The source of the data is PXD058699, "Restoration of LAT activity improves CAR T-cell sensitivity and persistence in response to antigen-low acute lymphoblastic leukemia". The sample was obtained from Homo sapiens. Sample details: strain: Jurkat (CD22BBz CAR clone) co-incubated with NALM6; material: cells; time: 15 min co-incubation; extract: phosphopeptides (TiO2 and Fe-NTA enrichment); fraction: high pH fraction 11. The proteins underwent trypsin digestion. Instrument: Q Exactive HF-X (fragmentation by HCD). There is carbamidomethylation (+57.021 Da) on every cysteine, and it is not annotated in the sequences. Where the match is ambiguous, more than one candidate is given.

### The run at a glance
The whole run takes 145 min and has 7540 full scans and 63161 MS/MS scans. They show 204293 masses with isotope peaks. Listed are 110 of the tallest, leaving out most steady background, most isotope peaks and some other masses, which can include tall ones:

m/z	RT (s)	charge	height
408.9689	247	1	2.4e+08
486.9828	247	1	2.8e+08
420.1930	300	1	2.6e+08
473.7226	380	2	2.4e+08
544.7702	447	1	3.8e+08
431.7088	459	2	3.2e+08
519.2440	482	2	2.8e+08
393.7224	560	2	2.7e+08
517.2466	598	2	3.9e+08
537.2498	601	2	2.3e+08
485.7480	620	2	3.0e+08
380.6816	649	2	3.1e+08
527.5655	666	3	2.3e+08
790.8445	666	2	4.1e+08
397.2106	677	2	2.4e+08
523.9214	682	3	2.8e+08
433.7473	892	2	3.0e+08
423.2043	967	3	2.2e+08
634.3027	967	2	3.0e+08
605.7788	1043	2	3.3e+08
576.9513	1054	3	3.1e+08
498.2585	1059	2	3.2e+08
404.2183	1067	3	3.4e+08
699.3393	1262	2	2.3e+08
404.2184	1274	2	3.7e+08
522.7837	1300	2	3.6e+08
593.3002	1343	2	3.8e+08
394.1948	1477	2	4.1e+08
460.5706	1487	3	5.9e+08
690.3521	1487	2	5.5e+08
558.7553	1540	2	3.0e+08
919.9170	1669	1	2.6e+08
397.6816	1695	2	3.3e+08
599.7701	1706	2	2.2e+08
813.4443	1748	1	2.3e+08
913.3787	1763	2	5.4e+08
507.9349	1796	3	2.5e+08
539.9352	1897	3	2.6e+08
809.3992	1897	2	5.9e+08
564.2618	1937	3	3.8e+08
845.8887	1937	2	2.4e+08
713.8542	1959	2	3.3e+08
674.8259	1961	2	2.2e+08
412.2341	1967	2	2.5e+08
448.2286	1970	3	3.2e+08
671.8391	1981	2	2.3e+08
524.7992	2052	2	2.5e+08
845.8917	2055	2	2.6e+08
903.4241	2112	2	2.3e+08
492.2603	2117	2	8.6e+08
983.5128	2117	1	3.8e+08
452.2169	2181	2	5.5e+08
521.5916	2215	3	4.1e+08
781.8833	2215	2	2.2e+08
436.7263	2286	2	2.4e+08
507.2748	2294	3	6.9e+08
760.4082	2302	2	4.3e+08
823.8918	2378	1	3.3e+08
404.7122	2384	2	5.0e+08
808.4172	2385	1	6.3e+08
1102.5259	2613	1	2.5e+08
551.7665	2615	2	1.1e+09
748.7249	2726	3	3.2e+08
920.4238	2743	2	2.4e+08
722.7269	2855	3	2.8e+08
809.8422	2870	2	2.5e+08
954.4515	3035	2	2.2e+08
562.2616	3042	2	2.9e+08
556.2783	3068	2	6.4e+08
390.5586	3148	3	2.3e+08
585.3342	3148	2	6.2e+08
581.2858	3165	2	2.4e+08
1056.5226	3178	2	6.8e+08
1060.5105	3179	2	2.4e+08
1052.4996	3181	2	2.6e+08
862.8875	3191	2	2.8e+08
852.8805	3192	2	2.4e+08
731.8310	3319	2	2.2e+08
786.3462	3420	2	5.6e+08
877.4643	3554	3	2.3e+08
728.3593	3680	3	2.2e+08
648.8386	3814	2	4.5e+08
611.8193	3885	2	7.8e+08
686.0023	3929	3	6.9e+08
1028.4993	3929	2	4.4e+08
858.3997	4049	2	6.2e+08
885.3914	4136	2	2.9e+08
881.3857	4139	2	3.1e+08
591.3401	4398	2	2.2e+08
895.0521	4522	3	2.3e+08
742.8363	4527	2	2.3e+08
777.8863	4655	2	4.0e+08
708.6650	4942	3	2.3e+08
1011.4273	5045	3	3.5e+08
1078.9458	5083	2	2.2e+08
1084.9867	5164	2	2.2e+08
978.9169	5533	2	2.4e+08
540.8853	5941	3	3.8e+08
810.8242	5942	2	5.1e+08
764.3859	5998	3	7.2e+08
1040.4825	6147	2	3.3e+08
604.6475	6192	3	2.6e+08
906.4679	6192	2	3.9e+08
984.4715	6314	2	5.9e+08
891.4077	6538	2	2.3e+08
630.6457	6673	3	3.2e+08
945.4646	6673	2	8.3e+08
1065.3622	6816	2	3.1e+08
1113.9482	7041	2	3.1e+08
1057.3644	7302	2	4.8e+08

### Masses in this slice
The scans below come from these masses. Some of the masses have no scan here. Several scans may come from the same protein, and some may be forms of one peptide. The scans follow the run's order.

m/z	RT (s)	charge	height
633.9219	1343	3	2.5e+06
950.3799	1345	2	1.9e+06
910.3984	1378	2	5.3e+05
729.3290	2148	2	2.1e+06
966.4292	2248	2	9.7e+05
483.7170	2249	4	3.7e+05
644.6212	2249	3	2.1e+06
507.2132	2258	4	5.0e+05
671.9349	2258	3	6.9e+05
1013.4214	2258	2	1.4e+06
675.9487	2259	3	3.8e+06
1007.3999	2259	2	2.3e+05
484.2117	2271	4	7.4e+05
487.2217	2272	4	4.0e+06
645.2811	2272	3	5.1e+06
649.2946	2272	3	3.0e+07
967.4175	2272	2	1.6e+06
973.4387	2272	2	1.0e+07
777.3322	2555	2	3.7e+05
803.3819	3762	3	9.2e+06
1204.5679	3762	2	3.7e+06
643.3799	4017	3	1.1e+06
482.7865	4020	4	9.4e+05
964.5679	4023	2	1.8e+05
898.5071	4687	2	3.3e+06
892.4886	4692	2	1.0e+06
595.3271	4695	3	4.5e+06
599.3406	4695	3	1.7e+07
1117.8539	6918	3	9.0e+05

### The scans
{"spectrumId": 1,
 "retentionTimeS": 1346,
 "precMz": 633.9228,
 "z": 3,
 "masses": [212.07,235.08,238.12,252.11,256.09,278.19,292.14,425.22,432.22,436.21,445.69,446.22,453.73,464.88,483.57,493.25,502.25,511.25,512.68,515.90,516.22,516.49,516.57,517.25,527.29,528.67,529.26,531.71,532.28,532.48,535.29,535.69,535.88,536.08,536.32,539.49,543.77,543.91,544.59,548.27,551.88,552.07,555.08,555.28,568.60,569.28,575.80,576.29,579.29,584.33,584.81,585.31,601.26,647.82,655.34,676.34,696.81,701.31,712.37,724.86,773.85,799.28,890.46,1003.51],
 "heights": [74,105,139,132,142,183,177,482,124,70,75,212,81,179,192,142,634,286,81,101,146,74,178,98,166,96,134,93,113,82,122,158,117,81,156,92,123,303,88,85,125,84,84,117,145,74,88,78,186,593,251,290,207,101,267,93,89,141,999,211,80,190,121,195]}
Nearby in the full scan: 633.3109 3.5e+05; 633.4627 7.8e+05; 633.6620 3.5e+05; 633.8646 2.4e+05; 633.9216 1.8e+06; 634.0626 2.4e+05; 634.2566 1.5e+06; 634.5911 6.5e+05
Explained peaks: 252.11 int. GHG; 256.09 b3-H3PO4; 292.14 int. PGH; 425.22 y9++; 453.73 y10++; 493.25 y11-H2O++; 502.25 y11++; 527.29 y5; 543.77 y12-H3PO4++; 579.29 y13-H3PO4++; 601.26 prec-H3PO4+++; 647.82 y14-H3PO4++; 655.34 y7; 676.34 y15-H3PO4++; 696.81 y14++; 712.37 y8; 724.86 y16-H3PO4++; 773.85 y16++; 799.28 b8-H3PO4; 1003.51 y11
Candidates:
  GDT[+79.9663]PGHAT[+79.9663]PGHGGATSSAR[+6.0201] (99%)
From: Splicing factor 3B subunit 1 (SF3B1, O75533)

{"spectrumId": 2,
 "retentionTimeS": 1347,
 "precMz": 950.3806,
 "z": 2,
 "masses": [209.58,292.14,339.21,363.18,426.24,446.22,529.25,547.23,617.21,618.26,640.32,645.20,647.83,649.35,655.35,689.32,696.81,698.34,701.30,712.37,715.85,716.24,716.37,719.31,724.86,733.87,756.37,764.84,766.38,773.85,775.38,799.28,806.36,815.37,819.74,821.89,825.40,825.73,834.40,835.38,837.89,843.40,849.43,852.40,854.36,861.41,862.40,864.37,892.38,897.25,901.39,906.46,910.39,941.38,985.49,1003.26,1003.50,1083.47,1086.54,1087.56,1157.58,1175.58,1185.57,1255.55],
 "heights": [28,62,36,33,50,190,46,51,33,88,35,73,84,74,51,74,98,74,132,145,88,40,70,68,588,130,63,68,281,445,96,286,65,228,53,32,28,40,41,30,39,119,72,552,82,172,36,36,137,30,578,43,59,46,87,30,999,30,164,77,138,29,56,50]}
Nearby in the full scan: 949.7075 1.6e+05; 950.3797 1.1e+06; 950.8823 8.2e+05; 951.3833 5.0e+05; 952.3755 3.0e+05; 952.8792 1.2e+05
The same neutral mass as scan 1, in a different charge state and at about the same time. Recurring here: scan 1's y7, y8, y11, y14++ and y16++.
Explained peaks: 292.14 int. PGH; 339.21 y3; 363.18 int. PGHA; 426.24 y4; 547.23 b6-H3PO4; 617.21 a6; 618.26 b7-H3PO4; 645.20 b6; 647.83 y14-H3PO4++; 655.35 y7; 696.81 y14++; 712.37 y8; 716.24 b7; 724.86 y16-H3PO4++; 764.84 y16-H2O++; 773.85 y16++; 799.28 b8-H3PO4; 815.37 y17-H3PO4++; 849.43 y9; 897.25 b8; 901.39 prec-H3PO4++; 906.46 y10; 941.38 prec-H2O++; 985.49 y11-H2O; 1003.50 y11; 1086.54 y12-H3PO4; 1157.58 y13-H3PO4; 1255.55 y13
Candidates:
  GDT[+79.9663]PGHAT[+79.9663]PGHGGATSSAR[+6.0201] (99%)
From: Splicing factor 3B subunit 1 (SF3B1, O75533)

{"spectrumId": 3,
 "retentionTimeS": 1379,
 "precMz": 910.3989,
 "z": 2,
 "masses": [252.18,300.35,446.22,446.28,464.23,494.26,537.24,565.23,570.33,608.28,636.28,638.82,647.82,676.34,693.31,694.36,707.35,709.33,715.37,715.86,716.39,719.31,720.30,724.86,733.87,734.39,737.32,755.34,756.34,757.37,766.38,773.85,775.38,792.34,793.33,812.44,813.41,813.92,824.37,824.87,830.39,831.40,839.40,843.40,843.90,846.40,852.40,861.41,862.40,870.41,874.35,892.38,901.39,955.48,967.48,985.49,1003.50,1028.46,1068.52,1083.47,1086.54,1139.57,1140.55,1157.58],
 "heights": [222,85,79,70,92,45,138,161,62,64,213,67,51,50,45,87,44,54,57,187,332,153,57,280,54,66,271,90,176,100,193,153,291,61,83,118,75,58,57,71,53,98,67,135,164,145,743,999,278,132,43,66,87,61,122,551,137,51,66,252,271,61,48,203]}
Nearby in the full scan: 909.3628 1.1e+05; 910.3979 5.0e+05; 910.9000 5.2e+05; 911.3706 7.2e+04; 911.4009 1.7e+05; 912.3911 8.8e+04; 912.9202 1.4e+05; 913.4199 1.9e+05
Explained peaks: 252.18 y2; 464.23 int. PGHAT; 537.24 a6; 565.23 b6; 608.28 a7; 636.28 b7; 647.82 y14-H3PO4++; 676.34 y15-H3PO4++; 694.36 y8-H3PO4; 709.33 a8; 719.31 b8-H2O; 724.86 y16-H3PO4++; 737.32 b8; 773.85 y16++; 775.38 y17-H3PO4++; 792.34 y8; 824.37 y17++; 824.87 y17++ M+1; 861.41 prec-H3PO4++; 901.39 prec-H2O++; 985.49 y11-H3PO4; 1028.46 b11; 1083.47 y11; 1086.54 y12-H3PO4; 1157.58 y13-H3PO4
Candidates:
  GDTPGHATPGHGGATSS[+79.9663]AR[+6.0201] (45%)
  GDTPGHATPGHGGATS[+79.9663]SAR[+6.0201] (35%)
  GDTPGHATPGHGGAT[+79.9663]SSAR[+6.0201] (20%)
The site of the modification is ambiguous.
From: Splicing factor 3B subunit 1 (SF3B1, O75533)

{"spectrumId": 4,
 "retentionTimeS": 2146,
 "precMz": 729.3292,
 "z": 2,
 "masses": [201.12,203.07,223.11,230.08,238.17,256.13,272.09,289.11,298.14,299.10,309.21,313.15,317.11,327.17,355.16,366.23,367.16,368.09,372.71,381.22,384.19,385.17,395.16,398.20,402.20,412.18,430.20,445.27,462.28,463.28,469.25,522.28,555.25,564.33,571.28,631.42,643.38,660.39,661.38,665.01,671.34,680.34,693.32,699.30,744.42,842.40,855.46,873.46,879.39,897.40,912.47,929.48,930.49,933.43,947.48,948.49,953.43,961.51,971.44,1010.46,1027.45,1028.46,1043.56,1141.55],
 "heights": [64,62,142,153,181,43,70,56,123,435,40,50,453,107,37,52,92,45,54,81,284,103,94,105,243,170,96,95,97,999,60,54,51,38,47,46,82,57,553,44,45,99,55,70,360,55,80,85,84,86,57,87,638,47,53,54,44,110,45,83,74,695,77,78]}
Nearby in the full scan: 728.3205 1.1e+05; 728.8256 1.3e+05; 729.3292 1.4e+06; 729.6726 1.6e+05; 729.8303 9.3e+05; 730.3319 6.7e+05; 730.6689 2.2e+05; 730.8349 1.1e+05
Explained peaks: 201.12 int. SI; 203.07 int. DS; 230.08 b3; 238.17 y2; 256.13 int. TPG; 289.11 a4; 299.10 b4-H2O; 309.21 y3; 313.15 int. PGAS; 317.11 b4; 327.17 int. TPGA; 366.23 y4; 368.09 int. GET[+79.9663]; 372.71 y8-H3PO4++; 402.20 a5; 412.18 b5-H2O; 430.20 b5; 445.27 y5-H2O; 463.28 y5; 522.28 y11-H3PO4++; 564.33 y6; 571.28 y11++; 643.38 y7-H2O; 661.38 y7; 680.34 prec-H3PO4++; 699.30 b8-H3PO4; 744.42 y8-H3PO4; 842.40 y8; 873.46 y9-H3PO4; 897.40 b10-H3PO4; 930.49 y10-H3PO4; 953.43 y9-H2O; 971.44 y9; 1010.46 y10-H2O; 1028.46 y10; 1043.56 y11-H3PO4; 1141.55 y11
Candidates:
  GGDSIGET[+79.9663]PTPGASK[+4.0251] (99%)
From: Splicing factor 3B subunit 1 (SF3B1, O75533)

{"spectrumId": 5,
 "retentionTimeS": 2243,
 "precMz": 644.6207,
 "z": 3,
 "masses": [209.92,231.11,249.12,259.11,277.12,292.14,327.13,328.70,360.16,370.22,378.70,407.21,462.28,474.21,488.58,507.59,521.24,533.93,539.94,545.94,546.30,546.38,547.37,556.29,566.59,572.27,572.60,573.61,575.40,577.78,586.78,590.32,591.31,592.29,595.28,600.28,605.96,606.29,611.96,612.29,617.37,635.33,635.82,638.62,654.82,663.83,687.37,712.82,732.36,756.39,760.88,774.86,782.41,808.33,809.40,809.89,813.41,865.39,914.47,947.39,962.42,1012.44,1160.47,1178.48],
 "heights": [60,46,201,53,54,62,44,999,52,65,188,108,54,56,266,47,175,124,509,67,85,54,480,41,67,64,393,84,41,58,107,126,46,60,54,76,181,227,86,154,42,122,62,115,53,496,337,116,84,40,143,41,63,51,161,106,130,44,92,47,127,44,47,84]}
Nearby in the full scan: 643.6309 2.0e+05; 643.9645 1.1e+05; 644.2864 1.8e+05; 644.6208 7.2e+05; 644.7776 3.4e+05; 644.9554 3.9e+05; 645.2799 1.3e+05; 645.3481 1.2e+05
Explained peaks: 292.14 int. PGH; 328.70 y5++; 370.22 y6-H3PO4++; 572.60 y15+++; 611.96 prec-H3PO4+++; 612.29 y9++; 635.33 y11-H3PO4++; 638.62 prec-H2O+++; 663.83 y12-H3PO4++; 712.82 y12++; 732.36 y13-H3PO4++; 760.88 y14-H3PO4++; 809.40 y15-H3PO4++; 1178.48 b12-H3PO4
Candidates:
  DTPGHGSGWAET[+79.9663]PR[+6.0201]TDR[+6.0201] (95%)
From: Splicing factor 3B subunit 1 (SF3B1, O75533)

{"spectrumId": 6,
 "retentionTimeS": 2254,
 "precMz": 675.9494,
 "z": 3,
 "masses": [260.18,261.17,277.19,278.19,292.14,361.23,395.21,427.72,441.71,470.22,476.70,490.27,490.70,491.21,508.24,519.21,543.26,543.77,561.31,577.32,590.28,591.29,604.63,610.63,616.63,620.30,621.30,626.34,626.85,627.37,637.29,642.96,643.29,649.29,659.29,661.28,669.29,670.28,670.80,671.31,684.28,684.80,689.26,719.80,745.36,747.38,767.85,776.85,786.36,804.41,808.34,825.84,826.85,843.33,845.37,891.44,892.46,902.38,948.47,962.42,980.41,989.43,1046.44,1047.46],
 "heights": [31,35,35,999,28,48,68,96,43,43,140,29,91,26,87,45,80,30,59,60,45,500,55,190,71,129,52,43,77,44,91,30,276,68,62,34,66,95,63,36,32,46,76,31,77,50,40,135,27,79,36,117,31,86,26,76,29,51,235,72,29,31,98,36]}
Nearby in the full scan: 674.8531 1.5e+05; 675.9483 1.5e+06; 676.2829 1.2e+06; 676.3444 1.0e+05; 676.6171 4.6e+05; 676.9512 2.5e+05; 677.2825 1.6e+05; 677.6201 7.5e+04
Explained peaks: 260.18 y2-H2O; 261.17 y2-NH3; 278.19 y2; 292.14 int. PGH; 361.23 y3-H3PO4; 441.71 b8-H3PO4++; 470.22 b9-H3PO4++; 490.27 y4-H3PO4; 490.70 b8++; 508.24 b4; 519.21 b9++; 543.26 y10-H3PO4++; 561.31 y5-H3PO4; 591.29 b5-H3PO4; 620.30 y12-H3PO4++; 643.29 prec-H3PO4+++; 659.29 y5; 669.29 y12++; 670.28 prec-NH3+++; 670.80 b13-H3PO4++; 684.28 b12++; 689.26 b5; 719.80 b13++; 745.36 b7-H3PO4; 747.38 y6-H3PO4; 804.41 y7-H3PO4; 825.84 b15-H3PO4++; 843.33 b7; 845.37 y6; 891.44 y8-H3PO4; 902.38 y7; 948.47 y9-H3PO4; 980.41 b8; 989.43 y8; 1046.44 y9
Candidates:
  TER[+6.0201]DT[+79.9663]PGHGSGWAET[+79.9663]PR[+6.0201] (98%)
From: Splicing factor 3B subunit 1 (SF3B1, O75533)

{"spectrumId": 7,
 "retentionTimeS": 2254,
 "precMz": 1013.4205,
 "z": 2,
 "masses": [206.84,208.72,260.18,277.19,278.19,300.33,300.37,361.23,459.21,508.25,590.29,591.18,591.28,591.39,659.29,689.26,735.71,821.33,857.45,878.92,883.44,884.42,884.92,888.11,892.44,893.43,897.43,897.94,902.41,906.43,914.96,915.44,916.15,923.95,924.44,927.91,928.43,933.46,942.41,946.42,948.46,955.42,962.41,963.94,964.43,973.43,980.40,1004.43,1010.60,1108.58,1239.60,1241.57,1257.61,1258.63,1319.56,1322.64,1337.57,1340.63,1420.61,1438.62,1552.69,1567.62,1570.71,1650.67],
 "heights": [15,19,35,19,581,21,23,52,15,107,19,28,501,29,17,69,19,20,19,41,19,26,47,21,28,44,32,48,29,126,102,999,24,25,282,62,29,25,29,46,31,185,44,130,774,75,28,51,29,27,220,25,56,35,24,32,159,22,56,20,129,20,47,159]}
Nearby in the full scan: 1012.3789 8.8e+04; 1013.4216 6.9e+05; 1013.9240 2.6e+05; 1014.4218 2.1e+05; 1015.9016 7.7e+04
Same neutral mass as scan 6, in a different charge state and at about the same time. Shared peaks include that scan's b4, b5, b8, y2 and y5.
Explained peaks: 260.18 y2-H2O; 278.19 y2; 361.23 y3-H3PO4; 459.21 y3; 508.25 b4; 591.28 b5-H3PO4; 659.29 y5; 689.26 b5; 948.46 y9-H3PO4; 964.43 prec-H3PO4++; 980.40 b8; 1004.43 prec-H2O++; 1239.60 y12-H3PO4; 1319.56 y12-H2O; 1337.57 y12; 1340.63 b13-H3PO4; 1420.61 y13-H3PO4; 1567.62 b14; 1650.67 b15-H3PO4
Candidates:
  TER[+6.0201]DT[+79.9663]PGHGSGWAET[+79.9663]PR[+6.0201] (90%)
From: Splicing factor 3B subunit 1 (SF3B1, O75533)

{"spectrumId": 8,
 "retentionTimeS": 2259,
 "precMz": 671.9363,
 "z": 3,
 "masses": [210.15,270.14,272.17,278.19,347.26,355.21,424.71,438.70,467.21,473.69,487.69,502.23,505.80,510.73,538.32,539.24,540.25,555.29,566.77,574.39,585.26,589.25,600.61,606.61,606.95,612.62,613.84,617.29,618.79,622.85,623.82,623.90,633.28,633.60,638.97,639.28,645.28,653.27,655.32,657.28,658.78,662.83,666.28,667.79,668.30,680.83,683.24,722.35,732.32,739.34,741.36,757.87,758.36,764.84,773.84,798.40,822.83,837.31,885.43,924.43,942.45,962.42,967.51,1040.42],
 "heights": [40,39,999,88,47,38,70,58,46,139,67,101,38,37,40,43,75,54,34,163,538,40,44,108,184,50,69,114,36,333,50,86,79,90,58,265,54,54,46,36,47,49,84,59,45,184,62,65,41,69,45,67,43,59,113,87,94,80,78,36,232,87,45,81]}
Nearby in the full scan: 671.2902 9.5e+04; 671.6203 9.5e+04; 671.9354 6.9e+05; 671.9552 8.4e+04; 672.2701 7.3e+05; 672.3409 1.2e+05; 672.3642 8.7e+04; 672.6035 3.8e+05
Explained peaks: 272.17 y2; 355.21 y3-H3PO4; 438.70 b8-H3PO4++; 467.21 b9-H3PO4++; 487.69 b8++; 502.23 b4; 510.73 b10-H3PO4++; 539.24 b11-H3PO4++; 540.25 y10-H3PO4++; 555.29 y5-H3PO4; 585.26 b5-H3PO4; 589.25 y10++; 617.29 y12-H3PO4++; 639.28 prec-H3PO4+++; 653.27 y5; 657.28 y12-H2O++; 666.28 y12++; 667.79 b13-H3PO4++; 683.24 b5; 732.32 b14-H3PO4++; 739.34 b7-H3PO4; 741.36 y6-H3PO4; 798.40 y7-H3PO4; 822.83 b15-H3PO4++; 837.31 b7; 885.43 y8-H3PO4; 942.45 y9-H3PO4; 1040.42 y9
Candidates:
  TERDT[+79.9663]PGHGSGWAET[+79.9663]PR (98%)
From: Splicing factor 3B subunit 1 (SF3B1, O75533)

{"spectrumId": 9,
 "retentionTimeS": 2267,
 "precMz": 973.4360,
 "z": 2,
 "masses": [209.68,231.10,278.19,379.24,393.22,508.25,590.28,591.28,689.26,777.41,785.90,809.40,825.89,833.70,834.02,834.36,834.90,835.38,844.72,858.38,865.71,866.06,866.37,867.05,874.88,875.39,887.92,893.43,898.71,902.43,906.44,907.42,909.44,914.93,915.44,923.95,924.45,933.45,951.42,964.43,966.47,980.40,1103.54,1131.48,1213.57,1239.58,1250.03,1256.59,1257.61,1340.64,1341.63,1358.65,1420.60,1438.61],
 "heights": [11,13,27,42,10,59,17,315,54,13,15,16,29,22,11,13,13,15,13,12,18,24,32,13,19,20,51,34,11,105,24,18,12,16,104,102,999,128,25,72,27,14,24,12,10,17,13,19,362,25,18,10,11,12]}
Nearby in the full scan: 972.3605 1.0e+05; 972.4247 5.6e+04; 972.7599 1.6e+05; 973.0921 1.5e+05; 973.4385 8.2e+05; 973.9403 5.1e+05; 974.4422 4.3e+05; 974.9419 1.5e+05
Relative to scan 6, this peptide measures about 79.97 Da lighter. The peaks in common include that scan's b4, b5, b8 and y2. Moved by the same mass: scan 6's y8 to 909.44, y9 to 966.47.
Explained peaks: 231.10 b2; 278.19 y2; 379.24 y3; 393.22 b3; 508.25 b4; 591.28 b5-H3PO4; 689.26 b5; 809.40 y15-H3PO4++; 858.38 y15++; 909.44 y8; 924.45 prec-H3PO4++; 964.43 prec-H2O++; 966.47 y9; 980.40 b8; 1103.54 y10; 1239.58 y12-H2O; 1257.61 y12; 1340.64 y13-H3PO4; 1420.60 b13-H2O; 1438.61 y13
Candidates:
  TER[+6.0201]DT[+79.9663]PGHGSGWAETPR[+6.0201] (99%)
From: Splicing factor 3B subunit 1 (SF3B1, O75533)

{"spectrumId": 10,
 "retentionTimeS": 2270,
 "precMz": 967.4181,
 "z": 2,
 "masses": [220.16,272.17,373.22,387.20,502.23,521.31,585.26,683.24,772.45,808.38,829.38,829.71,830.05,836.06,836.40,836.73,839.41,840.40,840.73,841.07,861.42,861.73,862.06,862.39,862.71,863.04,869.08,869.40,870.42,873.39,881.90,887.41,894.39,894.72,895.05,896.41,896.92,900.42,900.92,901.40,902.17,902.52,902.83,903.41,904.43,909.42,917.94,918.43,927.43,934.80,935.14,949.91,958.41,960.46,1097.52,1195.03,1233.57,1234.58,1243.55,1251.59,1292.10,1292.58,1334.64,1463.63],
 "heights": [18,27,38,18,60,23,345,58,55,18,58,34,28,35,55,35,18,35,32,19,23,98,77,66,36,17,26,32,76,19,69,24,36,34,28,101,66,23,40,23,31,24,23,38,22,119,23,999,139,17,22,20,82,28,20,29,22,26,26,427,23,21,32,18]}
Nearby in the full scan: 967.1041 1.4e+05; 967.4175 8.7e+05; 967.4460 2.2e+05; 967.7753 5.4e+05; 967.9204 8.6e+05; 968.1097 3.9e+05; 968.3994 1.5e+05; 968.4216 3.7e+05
Against scan 8, the neutral mass is about 79.97 Da lighter. Shared peaks include that scan's b4, b5 and y2. Moved by the same mass: that scan's y9 to 960.46.
Explained peaks: 272.17 y2; 373.22 y3; 387.20 b3; 502.23 b4; 585.26 b5-H3PO4; 683.24 b5; 918.43 prec-H3PO4++; 958.41 prec-H2O++; 960.46 y9; 1097.52 y10; 1233.57 y12-H2O; 1234.58 y12-NH3; 1251.59 y12; 1334.64 y13-H3PO4; 1463.63 b14-H3PO4
Candidates:
  TERDT[+79.9663]PGHGSGWAETPR (90%)
From: Splicing factor 3B subunit 1 (SF3B1, O75533)

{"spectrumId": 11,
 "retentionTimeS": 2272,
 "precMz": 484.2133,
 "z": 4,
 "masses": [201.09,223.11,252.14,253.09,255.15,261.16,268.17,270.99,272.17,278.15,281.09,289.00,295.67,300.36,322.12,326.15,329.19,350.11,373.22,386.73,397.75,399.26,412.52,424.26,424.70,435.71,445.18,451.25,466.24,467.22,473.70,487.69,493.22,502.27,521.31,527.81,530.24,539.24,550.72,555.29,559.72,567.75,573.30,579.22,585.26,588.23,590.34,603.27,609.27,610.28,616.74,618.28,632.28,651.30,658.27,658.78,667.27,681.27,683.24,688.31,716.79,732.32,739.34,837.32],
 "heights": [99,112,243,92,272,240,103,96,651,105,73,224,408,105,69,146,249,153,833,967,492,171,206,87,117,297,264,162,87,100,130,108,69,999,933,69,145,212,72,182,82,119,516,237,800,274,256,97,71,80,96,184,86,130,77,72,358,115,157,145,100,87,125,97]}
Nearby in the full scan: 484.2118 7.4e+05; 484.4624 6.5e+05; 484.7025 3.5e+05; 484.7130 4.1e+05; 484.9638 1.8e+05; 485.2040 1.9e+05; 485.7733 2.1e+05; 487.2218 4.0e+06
The same neutral mass as scan 10, at another charge and at about the same time. Recurring here: that scan's b5, y2 and y3.
Explained peaks: 201.09 int. AE; 255.15 y2-NH3; 272.17 y2; 278.15 y5-H2O++; 373.22 y3; 467.22 b9-H3PO4++; 487.69 b8++; 493.22 int. PGHGSG; 502.27 y4; 539.24 b11-H3PO4++; 550.72 b10-H2O++; 555.29 y5-H2O; 559.72 b10++; 573.30 y5; 579.22 b11-H2O++; 585.26 b5-H3PO4; 588.23 b11++; 632.28 b12-H3PO4++; 681.27 b12++; 683.24 b5; 716.79 b13++; 732.32 b14-H3PO4++; 739.34 b7-H3PO4; 837.32 b7
Candidates:
  TERDT[+79.9663]PGHGSGWAETPR (80%)
  T[+79.9663]ERDTPGHGSGWAETPR (15%)
The site of the modification is ambiguous.
From: Splicing factor 3B subunit 1 (SF3B1, O75533)

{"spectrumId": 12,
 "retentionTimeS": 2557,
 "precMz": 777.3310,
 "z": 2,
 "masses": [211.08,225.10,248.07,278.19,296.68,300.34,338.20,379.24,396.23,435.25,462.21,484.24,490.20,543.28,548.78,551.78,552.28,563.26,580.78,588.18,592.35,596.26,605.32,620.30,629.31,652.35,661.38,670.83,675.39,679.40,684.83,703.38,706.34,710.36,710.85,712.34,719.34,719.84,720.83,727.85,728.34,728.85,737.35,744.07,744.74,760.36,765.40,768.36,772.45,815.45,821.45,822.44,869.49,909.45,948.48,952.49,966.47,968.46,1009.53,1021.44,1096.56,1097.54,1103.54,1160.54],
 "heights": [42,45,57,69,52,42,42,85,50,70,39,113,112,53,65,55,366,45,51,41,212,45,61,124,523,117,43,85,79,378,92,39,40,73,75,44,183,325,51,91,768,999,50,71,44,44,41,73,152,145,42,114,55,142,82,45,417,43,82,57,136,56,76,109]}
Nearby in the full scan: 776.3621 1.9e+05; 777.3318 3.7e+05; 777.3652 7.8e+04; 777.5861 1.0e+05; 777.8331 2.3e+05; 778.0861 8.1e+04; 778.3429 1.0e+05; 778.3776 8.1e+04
Compared with scan 9, the neutral mass is about 392.21 Da lighter. The peaks in common include scan 9's y2, y3, y8, y9 and y10. Moved by the same mass: that scan's b8 to 588.18 (b5 here).
Explained peaks: 278.19 y2; 379.24 y3; 490.20 b5-H3PO4; 552.28 y10++; 580.78 y11++; 588.18 b5; 620.30 y12-H2O++; 629.31 y12++; 670.83 y13-H3PO4++; 728.34 prec-H3PO4++; 728.85 prec-H3PO4++ M+1; 765.40 y6; 822.44 y7; 909.45 y8; 948.48 y9-H2O; 966.47 y9; 1103.54 y10; 1160.54 y11
Candidates:
  DT[+79.9663]PGHGSGWAETPR[+6.0201] (99%)
From: Splicing factor 3B subunit 1 (SF3B1, O75533)

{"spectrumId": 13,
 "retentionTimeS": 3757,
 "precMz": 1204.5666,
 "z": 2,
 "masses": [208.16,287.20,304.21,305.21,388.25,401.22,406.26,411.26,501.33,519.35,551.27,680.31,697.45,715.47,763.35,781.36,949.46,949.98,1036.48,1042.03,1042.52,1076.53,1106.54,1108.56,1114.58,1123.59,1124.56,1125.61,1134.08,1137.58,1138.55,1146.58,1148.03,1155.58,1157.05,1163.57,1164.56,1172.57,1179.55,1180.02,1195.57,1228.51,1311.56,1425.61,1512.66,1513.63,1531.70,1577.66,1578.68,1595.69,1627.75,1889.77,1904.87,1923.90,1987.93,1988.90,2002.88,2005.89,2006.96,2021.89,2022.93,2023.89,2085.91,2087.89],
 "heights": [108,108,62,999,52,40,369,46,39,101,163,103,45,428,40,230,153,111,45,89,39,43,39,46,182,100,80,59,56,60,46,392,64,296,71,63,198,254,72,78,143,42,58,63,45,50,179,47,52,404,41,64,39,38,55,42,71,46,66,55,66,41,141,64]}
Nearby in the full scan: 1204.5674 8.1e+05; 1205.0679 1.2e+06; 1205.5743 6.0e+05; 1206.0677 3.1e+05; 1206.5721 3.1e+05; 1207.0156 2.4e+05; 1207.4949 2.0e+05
Explained peaks: 208.16 y2; 287.20 y3-H2O; 305.21 y3; 388.25 y4-H2O; 406.26 y4; 411.26 int. PVLT; 501.33 y5-H2O; 519.35 y5; 551.27 b4; 680.31 b5; 697.45 y7-H2O; 715.47 y7; 763.35 b6-H2O; 781.36 b6; 949.46 b8; 1036.48 b9; 1155.58 prec-H3PO4++; 1164.56 b10; 1172.57 prec-CH4SO++; 1195.57 prec-H2O++; 1311.56 b11; 1425.61 b13; 1512.66 b14; 1595.69 b15-H3PO4; 1627.75 y16; 1889.77 b17; 1904.87 b18-H3PO4; 2002.88 b18; 2085.91 b19-H2O
Candidates:
  SR[+6.0201]WDETPASQM[+15.9949]GGST[+79.9663]PVLTPGK[+4.0251] (98%)
From: Splicing factor 3B subunit 1 (SF3B1, O75533)

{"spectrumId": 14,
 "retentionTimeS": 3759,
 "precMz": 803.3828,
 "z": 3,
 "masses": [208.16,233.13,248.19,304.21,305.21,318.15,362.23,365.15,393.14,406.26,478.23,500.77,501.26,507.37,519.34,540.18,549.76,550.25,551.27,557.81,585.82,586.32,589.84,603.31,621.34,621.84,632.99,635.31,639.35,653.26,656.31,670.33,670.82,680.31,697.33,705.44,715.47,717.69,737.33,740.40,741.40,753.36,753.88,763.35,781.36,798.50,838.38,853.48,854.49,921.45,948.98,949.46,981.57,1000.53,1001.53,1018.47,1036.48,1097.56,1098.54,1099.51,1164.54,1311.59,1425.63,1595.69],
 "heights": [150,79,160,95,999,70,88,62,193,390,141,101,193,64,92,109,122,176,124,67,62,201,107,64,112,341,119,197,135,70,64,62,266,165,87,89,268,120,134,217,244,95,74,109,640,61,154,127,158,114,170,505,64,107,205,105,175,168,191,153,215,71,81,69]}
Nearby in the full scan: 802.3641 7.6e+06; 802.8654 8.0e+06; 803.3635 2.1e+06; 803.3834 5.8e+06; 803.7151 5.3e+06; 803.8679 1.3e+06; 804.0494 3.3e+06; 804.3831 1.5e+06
The same neutral mass as scan 13, at another charge and at about the same time. The peaks in common include scan 13's b10, b11, b13, y2, y3, y4, y5 and y7.
Explained peaks: 208.16 y2; 233.13 b2-NH3; 305.21 y3; 406.26 y4; 519.34 y5; 551.27 b4; 680.31 b5; 715.47 y7; 763.35 b6-H2O; 781.36 b6; 798.50 y8-H3PO4; 921.45 a8; 949.46 b8; 1018.47 b9-H2O; 1036.48 b9; 1097.56 y11; 1164.54 b10; 1311.59 b11; 1425.63 b13; 1595.69 b15-H3PO4
Candidates:
  SR[+6.0201]WDETPASQM[+15.9949]GGST[+79.9663]PVLTPGK[+4.0251] (80%)
  SR[+6.0201]WDETPASQM[+15.9949]GGS[+79.9663]TPVLTPGK[+4.0251] (15%)
The site of the modification is ambiguous.
From: Splicing factor 3B subunit 1 (SF3B1, O75533)

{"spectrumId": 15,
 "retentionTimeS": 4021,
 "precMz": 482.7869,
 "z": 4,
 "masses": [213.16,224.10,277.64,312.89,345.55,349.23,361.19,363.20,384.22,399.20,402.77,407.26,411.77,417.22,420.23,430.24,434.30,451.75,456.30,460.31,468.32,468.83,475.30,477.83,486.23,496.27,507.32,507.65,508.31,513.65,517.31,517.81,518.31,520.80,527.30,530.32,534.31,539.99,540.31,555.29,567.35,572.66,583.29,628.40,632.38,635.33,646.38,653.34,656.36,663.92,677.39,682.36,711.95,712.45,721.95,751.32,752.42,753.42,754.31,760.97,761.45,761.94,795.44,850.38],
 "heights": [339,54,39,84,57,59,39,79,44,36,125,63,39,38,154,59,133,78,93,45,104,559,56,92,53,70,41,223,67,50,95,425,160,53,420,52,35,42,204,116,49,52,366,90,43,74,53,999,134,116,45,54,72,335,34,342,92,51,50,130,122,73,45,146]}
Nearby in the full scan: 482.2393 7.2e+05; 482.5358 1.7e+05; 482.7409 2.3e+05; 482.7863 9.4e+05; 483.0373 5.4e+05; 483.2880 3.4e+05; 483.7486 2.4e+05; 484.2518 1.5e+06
Explained peaks: 213.16 b2; 345.55 y8+++; 363.20 int. PPPA; 407.26 b4; 420.23 int. PPPAG; 468.83 y8-H3PO4++; 486.23 int. PPAGY; 517.81 y8++; 540.31 y14+++; 567.35 y9++; 572.66 y15+++; 583.29 int. PPPAGY; 628.40 y11-H3PO4++; 632.38 b7; 663.92 y12-H3PO4++; 677.39 y11++; 712.45 y13-H3PO4++; 752.42 y13-H2O++; 760.97 y14-H3PO4++; 761.45 y13++; 795.44 b8
Candidates:
  VLPPPAGYVPIR[+6.0201]T[+79.9663]PAR[+6.0201]K[+4.0251] (99%)
From: Splicing factor 3B subunit 1 (SF3B1, O75533)

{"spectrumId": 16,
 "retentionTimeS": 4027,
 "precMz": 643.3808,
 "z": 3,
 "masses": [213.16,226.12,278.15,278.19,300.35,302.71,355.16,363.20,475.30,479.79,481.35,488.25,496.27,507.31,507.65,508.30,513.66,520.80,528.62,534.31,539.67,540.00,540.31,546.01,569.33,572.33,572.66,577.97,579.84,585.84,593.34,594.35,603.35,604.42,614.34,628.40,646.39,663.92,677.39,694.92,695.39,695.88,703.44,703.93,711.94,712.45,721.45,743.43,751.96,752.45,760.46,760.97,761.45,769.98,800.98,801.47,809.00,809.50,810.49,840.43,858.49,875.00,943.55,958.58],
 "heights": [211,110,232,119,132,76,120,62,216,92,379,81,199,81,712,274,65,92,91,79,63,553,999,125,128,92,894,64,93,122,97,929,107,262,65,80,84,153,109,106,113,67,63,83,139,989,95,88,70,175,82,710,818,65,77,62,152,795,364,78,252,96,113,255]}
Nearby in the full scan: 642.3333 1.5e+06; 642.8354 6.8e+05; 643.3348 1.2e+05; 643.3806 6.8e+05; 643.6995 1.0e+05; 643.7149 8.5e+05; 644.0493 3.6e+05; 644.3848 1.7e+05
The same neutral mass as scan 15, at another charge and at about the same time. Recurring here: that scan's b2, y11++, y14+++ and y15+++.
Explained peaks: 213.16 b2; 226.12 int. PAG; 363.20 int. PPPA; 481.35 y4; 488.25 int. PAGYV; 540.31 y14+++; 572.66 y15+++; 628.40 y11-H3PO4++; 663.92 y12-H3PO4++; 677.39 y11++; 712.45 y13-H3PO4++; 760.97 y14-H3PO4++; 809.50 y15-H3PO4++; 858.49 y15++
Candidates:
  VLPPPAGYVPIR[+6.0201]T[+79.9663]PAR[+6.0201]K[+4.0251] (90%)
From: Splicing factor 3B subunit 1 (SF3B1, O75533)

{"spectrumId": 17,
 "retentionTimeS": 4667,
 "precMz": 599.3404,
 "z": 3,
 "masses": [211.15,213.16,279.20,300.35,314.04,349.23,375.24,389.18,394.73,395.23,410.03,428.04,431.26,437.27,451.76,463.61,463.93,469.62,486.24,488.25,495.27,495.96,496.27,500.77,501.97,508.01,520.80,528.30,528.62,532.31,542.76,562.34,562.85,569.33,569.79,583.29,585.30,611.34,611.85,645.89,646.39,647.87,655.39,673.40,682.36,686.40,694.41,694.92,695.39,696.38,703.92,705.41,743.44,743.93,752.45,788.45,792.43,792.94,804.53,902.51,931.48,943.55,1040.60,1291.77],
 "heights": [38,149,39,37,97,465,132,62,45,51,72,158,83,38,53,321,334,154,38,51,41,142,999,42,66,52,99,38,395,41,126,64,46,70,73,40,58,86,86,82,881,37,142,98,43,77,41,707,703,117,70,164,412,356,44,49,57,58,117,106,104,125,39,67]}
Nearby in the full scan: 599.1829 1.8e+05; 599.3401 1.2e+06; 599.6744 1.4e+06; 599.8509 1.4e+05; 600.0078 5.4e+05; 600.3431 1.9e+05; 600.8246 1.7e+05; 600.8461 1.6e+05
Compared with scan 15, the neutral mass is about 132.12 Da lighter. Shared peaks include that scan's b2. Shifted by that mass, divided by the ion's charge: scan 15's y8++ to 451.76 (y7++ here), y11++ to 611.34 (y10++ here), y14+++ to 496.27 (y13+++ here), y15+++ to 528.62 (y14+++ here).
Explained peaks: 213.16 b2; 349.23 y3; 389.18 int. PAGY; 451.76 y7++; 486.24 int. PPAGY; 488.25 int. PAGYV; 496.27 y13+++; 528.62 y14+++; 562.34 y10-H3PO4++; 583.29 int. PPPAGY; 585.30 int. PPAGYV; 611.34 y10++; 646.39 y12-H3PO4++; 694.92 y13-H3PO4++; 743.44 y14-H3PO4++; 792.43 y14++; 804.53 y7-H3PO4; 902.51 y7; 1291.77 y12-H3PO4
Candidates:
  VLPPPAGYVPIR[+6.0201]T[+79.9663]PAR[+6.0201] (90%)
From: Splicing factor 3B subunit 1 (SF3B1, O75533)

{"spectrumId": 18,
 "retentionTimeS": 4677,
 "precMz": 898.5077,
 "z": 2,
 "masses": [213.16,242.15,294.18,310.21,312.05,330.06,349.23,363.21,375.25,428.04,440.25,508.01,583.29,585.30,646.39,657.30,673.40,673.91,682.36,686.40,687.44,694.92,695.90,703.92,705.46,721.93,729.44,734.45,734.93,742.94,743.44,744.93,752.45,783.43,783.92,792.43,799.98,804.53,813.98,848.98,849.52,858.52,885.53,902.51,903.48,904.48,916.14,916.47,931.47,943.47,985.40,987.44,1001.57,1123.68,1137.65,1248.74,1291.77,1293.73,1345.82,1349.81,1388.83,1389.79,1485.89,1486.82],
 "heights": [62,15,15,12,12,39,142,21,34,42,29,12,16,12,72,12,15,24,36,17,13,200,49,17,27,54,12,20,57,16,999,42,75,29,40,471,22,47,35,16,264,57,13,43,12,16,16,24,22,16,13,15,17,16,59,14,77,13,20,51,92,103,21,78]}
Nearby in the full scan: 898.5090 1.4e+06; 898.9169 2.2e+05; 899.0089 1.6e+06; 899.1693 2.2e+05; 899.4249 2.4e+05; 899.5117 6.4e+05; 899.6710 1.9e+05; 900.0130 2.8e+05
Same neutral mass as scan 17, in a different charge state and at about the same time. The peaks in common include that scan's b2, y3, y7 and y14++.
Explained peaks: 213.16 b2; 310.21 b3; 349.23 y3; 363.21 int. PPPA; 646.39 y12-H3PO4++; 694.92 y13-H3PO4++; 743.44 y14-H3PO4++; 783.43 y14-H2O++; 783.92 y14-NH3++; 792.43 y14++; 799.98 y15-H3PO4++; 804.53 y7-H3PO4; 848.98 y15++; 849.52 prec-H3PO4++; 902.51 y7; 1001.57 y8; 1123.68 y10-H3PO4; 1248.74 b12-H2O; 1291.77 y12-H3PO4; 1349.81 b13-H3PO4; 1388.83 y13-H3PO4; 1485.89 y14-H3PO4; 1486.82 y13
Candidates:
  VLPPPAGYVPIR[+6.0201]T[+79.9663]PAR[+6.0201] (99%)
From: Splicing factor 3B subunit 1 (SF3B1, O75533)

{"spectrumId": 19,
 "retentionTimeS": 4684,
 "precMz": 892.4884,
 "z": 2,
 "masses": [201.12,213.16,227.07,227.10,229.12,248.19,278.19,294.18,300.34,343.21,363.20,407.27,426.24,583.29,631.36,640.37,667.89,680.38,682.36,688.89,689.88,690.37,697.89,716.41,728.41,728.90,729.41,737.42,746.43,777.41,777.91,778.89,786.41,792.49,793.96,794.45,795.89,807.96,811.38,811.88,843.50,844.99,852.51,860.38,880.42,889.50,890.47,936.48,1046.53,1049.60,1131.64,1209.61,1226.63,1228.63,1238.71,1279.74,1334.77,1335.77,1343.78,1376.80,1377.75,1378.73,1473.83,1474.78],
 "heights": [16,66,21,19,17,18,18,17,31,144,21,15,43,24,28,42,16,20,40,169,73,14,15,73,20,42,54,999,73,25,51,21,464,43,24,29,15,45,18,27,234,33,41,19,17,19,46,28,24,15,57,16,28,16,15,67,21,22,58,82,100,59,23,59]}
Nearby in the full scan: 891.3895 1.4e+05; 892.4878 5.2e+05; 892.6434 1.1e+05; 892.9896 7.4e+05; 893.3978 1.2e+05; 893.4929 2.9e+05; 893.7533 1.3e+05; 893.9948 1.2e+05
Compared with scan 17, this peptide measures about 12.04 Da lighter. The peaks in common include that scan's b2. Shifted by that mass, divided by the ion's charge: that scan's y7 to 890.47, y14++ to 786.41.
Explained peaks: 213.16 b2; 343.21 y3; 363.20 int. PPPA; 407.27 b4; 640.37 y12-H3PO4++; 688.89 y13-H3PO4++; 737.42 y14-H3PO4++; 777.41 y14-H2O++; 777.91 y14-NH3++; 786.41 y14++; 792.49 y7-H3PO4; 793.96 y15-H3PO4++; 843.50 prec-H3PO4++; 890.47 y7; 1209.61 y10; 1279.74 y12-H3PO4; 1343.78 b13-H3PO4; 1376.80 y13-H3PO4; 1473.83 y14-H3PO4; 1474.78 y13
Candidates:
  VLPPPAGYVPIRT[+79.9663]PAR (90%)
From: Splicing factor 3B subunit 1 (SF3B1, O75533)

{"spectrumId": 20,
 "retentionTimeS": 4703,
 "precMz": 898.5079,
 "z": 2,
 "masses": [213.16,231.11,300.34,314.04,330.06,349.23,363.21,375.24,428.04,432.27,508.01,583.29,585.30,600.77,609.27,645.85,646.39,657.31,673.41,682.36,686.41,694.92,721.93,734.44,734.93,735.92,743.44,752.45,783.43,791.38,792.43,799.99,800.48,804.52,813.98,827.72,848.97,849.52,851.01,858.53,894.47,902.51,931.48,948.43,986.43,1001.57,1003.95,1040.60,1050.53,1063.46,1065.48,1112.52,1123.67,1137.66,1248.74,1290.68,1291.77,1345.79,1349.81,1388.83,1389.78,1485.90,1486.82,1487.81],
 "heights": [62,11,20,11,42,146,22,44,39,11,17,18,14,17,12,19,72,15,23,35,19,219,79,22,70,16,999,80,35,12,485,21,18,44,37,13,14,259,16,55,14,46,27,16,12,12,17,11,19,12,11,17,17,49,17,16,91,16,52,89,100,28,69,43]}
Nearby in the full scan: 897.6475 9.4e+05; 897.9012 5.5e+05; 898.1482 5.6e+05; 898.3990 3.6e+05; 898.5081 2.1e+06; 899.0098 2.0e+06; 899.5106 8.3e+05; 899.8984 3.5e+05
Same precursor as scan 18 and at about the same time. The peaks in common include scan 18's b2, y3, y7, y8, y14++ and y15++.
Explained peaks: 213.16 b2; 349.23 y3; 363.21 int. PPPA; 432.27 y4-H3PO4; 583.29 int. PPPAGY; 585.30 int. PPAGYV; 646.39 y12-H3PO4++; 694.92 y13-H3PO4++; 743.44 y14-H3PO4++; 783.43 y14-H2O++; 792.43 y14++; 804.52 y7-H3PO4; 848.97 y15++; 849.52 prec-H3PO4++; 902.51 y7; 1001.57 y8; 1123.67 y10-H3PO4; 1291.77 y12-H3PO4; 1349.81 b13-H3PO4; 1388.83 y13-H3PO4
Candidates:
  VLPPPAGYVPIR[+6.0201]T[+79.9663]PAR[+6.0201] (99%)
From: Splicing factor 3B subunit 1 (SF3B1, O75533)

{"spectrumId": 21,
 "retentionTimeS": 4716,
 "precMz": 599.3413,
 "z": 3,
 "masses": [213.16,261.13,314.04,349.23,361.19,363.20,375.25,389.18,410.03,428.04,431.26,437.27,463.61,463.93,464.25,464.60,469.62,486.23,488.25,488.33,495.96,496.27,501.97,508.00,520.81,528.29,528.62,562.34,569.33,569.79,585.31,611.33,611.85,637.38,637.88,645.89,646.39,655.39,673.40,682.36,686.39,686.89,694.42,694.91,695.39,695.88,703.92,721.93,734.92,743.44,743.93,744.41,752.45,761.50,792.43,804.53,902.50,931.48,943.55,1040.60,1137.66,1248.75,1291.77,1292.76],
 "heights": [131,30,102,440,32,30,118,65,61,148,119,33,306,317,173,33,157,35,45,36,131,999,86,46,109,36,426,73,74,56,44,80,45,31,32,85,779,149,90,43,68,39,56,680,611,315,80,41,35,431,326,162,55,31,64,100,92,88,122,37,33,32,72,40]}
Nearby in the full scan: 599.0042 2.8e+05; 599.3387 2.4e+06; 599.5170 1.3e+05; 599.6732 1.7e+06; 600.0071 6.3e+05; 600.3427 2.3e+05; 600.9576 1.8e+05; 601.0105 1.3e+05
Same neutral mass as scan 20, at another charge and at about the same time. The peaks in common include scan 20's b2, y3, y7 and y14++.
Explained peaks: 213.16 b2; 349.23 y3; 363.20 int. PPPA; 389.18 int. PAGY; 486.23 int. PPAGY; 488.25 int. PAGYV; 496.27 y13+++; 528.62 y14+++; 562.34 y10-H3PO4++; 585.31 int. PPAGYV; 611.33 y10++; 646.39 y12-H3PO4++; 694.91 y13-H3PO4++; 695.39 y12++; 743.44 y14-H3PO4++; 792.43 y14++; 804.53 y7-H3PO4; 902.50 y7; 1248.75 b12-H2O; 1291.77 y12-H3PO4
Candidates:
  VLPPPAGYVPIR[+6.0201]T[+79.9663]PAR[+6.0201] (90%)
From: Splicing factor 3B subunit 1 (SF3B1, O75533)

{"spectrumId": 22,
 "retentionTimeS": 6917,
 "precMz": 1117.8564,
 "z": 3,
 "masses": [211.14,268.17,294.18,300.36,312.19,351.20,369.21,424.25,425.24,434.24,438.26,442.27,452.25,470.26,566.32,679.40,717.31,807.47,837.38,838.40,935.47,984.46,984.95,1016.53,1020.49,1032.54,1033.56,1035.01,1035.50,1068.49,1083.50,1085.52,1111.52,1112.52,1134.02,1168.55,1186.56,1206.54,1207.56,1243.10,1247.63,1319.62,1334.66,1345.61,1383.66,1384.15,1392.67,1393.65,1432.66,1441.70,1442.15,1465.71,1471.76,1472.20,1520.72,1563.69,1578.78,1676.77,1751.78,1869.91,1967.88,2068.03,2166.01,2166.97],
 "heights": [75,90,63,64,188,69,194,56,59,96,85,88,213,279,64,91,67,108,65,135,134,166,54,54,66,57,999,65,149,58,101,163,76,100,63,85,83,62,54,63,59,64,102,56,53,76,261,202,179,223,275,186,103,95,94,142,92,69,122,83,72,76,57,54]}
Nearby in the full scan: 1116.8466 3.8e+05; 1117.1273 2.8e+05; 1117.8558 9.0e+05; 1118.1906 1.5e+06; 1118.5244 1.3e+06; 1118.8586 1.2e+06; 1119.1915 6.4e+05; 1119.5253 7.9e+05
Explained peaks: 211.14 int. PI; 268.17 int. PIG; 294.18 b3-H2O; 312.19 b3; 351.20 b4-H2O; 369.21 b4; 438.26 y3; 442.27 a5; 452.25 b5-H2O; 470.26 b5; 566.32 y4; 679.40 y5; 807.47 y6; 838.40 b17++; 935.47 y16-H3PO4++; 984.46 y16++; 1016.53 y8-NH3; 1033.56 y8; 1068.49 b11-NH3; 1083.50 y18++; 1085.52 b11; 1134.02 y19++; 1168.55 b12-H2O; 1186.56 b12; 1243.10 y22-H3PO4++; 1247.63 y10-H3PO4; 1334.66 y11-H3PO4; 1345.61 y10; 1384.15 y24-H2O++; 1392.67 y25-H3PO4++; 1393.65 b26++; 1432.66 y11; 1465.71 y12-H3PO4; 1520.72 b16-H2O; 1563.69 y12; 1578.78 y13-H3PO4; 1676.77 y13; 1869.91 y16-H3PO4; 1967.88 y16; 2068.03 y18-H3PO4; 2166.01 y18
Candidates:
  TPIGTPAMNMATPTPGHIMSMT[+79.9663]PEQLQAWR[+6.0201] (98%)
From: Splicing factor 3B subunit 1 (SF3B1, O75533)

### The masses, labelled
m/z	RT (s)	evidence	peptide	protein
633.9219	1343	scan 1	GDT[+79.9663]PGHAT[+79.9663]PGHGGATSSAR[+6.0201]	SF3B1
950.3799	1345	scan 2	GDT[+79.9663]PGHAT[+79.9663]PGHGGATSSAR[+6.0201]	SF3B1
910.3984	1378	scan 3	GDTPGHATPGHGGATSS[+79.9663]AR[+6.0201] (site uncertain)	SF3B1
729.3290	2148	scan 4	GGDSIGET[+79.9663]PTPGASK[+4.0251]	SF3B1
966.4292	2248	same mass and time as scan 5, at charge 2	DTPGHGSGWAET[+79.9663]PR[+6.0201]TDR[+6.0201]	SF3B1
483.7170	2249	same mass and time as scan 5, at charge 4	DTPGHGSGWAET[+79.9663]PR[+6.0201]TDR[+6.0201]	SF3B1
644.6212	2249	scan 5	DTPGHGSGWAET[+79.9663]PR[+6.0201]TDR[+6.0201]	SF3B1
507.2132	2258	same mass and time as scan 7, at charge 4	TER[+6.0201]DT[+79.9663]PGHGSGWAET[+79.9663]PR[+6.0201]	SF3B1
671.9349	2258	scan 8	TERDT[+79.9663]PGHGSGWAET[+79.9663]PR	SF3B1
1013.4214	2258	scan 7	TER[+6.0201]DT[+79.9663]PGHGSGWAET[+79.9663]PR[+6.0201]	SF3B1
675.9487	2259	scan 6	TER[+6.0201]DT[+79.9663]PGHGSGWAET[+79.9663]PR[+6.0201]	SF3B1
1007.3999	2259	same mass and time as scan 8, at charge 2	TERDT[+79.9663]PGHGSGWAET[+79.9663]PR	SF3B1
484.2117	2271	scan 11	TERDT[+79.9663]PGHGSGWAETPR (site uncertain)	SF3B1
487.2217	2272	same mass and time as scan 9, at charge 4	TER[+6.0201]DT[+79.9663]PGHGSGWAETPR[+6.0201]	SF3B1
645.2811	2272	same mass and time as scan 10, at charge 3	TERDT[+79.9663]PGHGSGWAETPR	SF3B1
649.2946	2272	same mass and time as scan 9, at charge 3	TER[+6.0201]DT[+79.9663]PGHGSGWAETPR[+6.0201]	SF3B1
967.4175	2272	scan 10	TERDT[+79.9663]PGHGSGWAETPR	SF3B1
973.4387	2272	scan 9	TER[+6.0201]DT[+79.9663]PGHGSGWAETPR[+6.0201]	SF3B1
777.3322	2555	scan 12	DT[+79.9663]PGHGSGWAETPR[+6.0201]	SF3B1
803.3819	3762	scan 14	SR[+6.0201]WDETPASQM[+15.9949]GGST[+79.9663]PVLTPGK[+4.0251] (site uncertain)	SF3B1
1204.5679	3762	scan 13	SR[+6.0201]WDETPASQM[+15.9949]GGST[+79.9663]PVLTPGK[+4.0251]	SF3B1
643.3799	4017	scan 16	VLPPPAGYVPIR[+6.0201]T[+79.9663]PAR[+6.0201]K[+4.0251]	SF3B1
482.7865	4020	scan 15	VLPPPAGYVPIR[+6.0201]T[+79.9663]PAR[+6.0201]K[+4.0251]	SF3B1
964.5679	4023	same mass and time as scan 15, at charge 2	VLPPPAGYVPIR[+6.0201]T[+79.9663]PAR[+6.0201]K[+4.0251]	SF3B1
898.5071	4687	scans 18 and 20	VLPPPAGYVPIR[+6.0201]T[+79.9663]PAR[+6.0201]	SF3B1
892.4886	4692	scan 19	VLPPPAGYVPIRT[+79.9663]PAR	SF3B1
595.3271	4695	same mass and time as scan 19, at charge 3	VLPPPAGYVPIRT[+79.9663]PAR	SF3B1
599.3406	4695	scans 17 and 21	VLPPPAGYVPIR[+6.0201]T[+79.9663]PAR[+6.0201]	SF3B1
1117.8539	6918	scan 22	TPIGTPAMNMATPTPGHIMSMT[+79.9663]PEQLQAWR[+6.0201]	SF3B1

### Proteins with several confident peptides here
- Scans 1, 2, 3, 4, 5, 6, 7, 8, 9, 10, 11, 12, 13, 14, 15, 16, 17, 18, 19, 20, 21 and 22: 9 peptides of Splicing factor 3B subunit 1 (SF3B1, O75533). These scans cover residues 271-289, 299-333, 336-387 and 414-430 of its 1304 residues.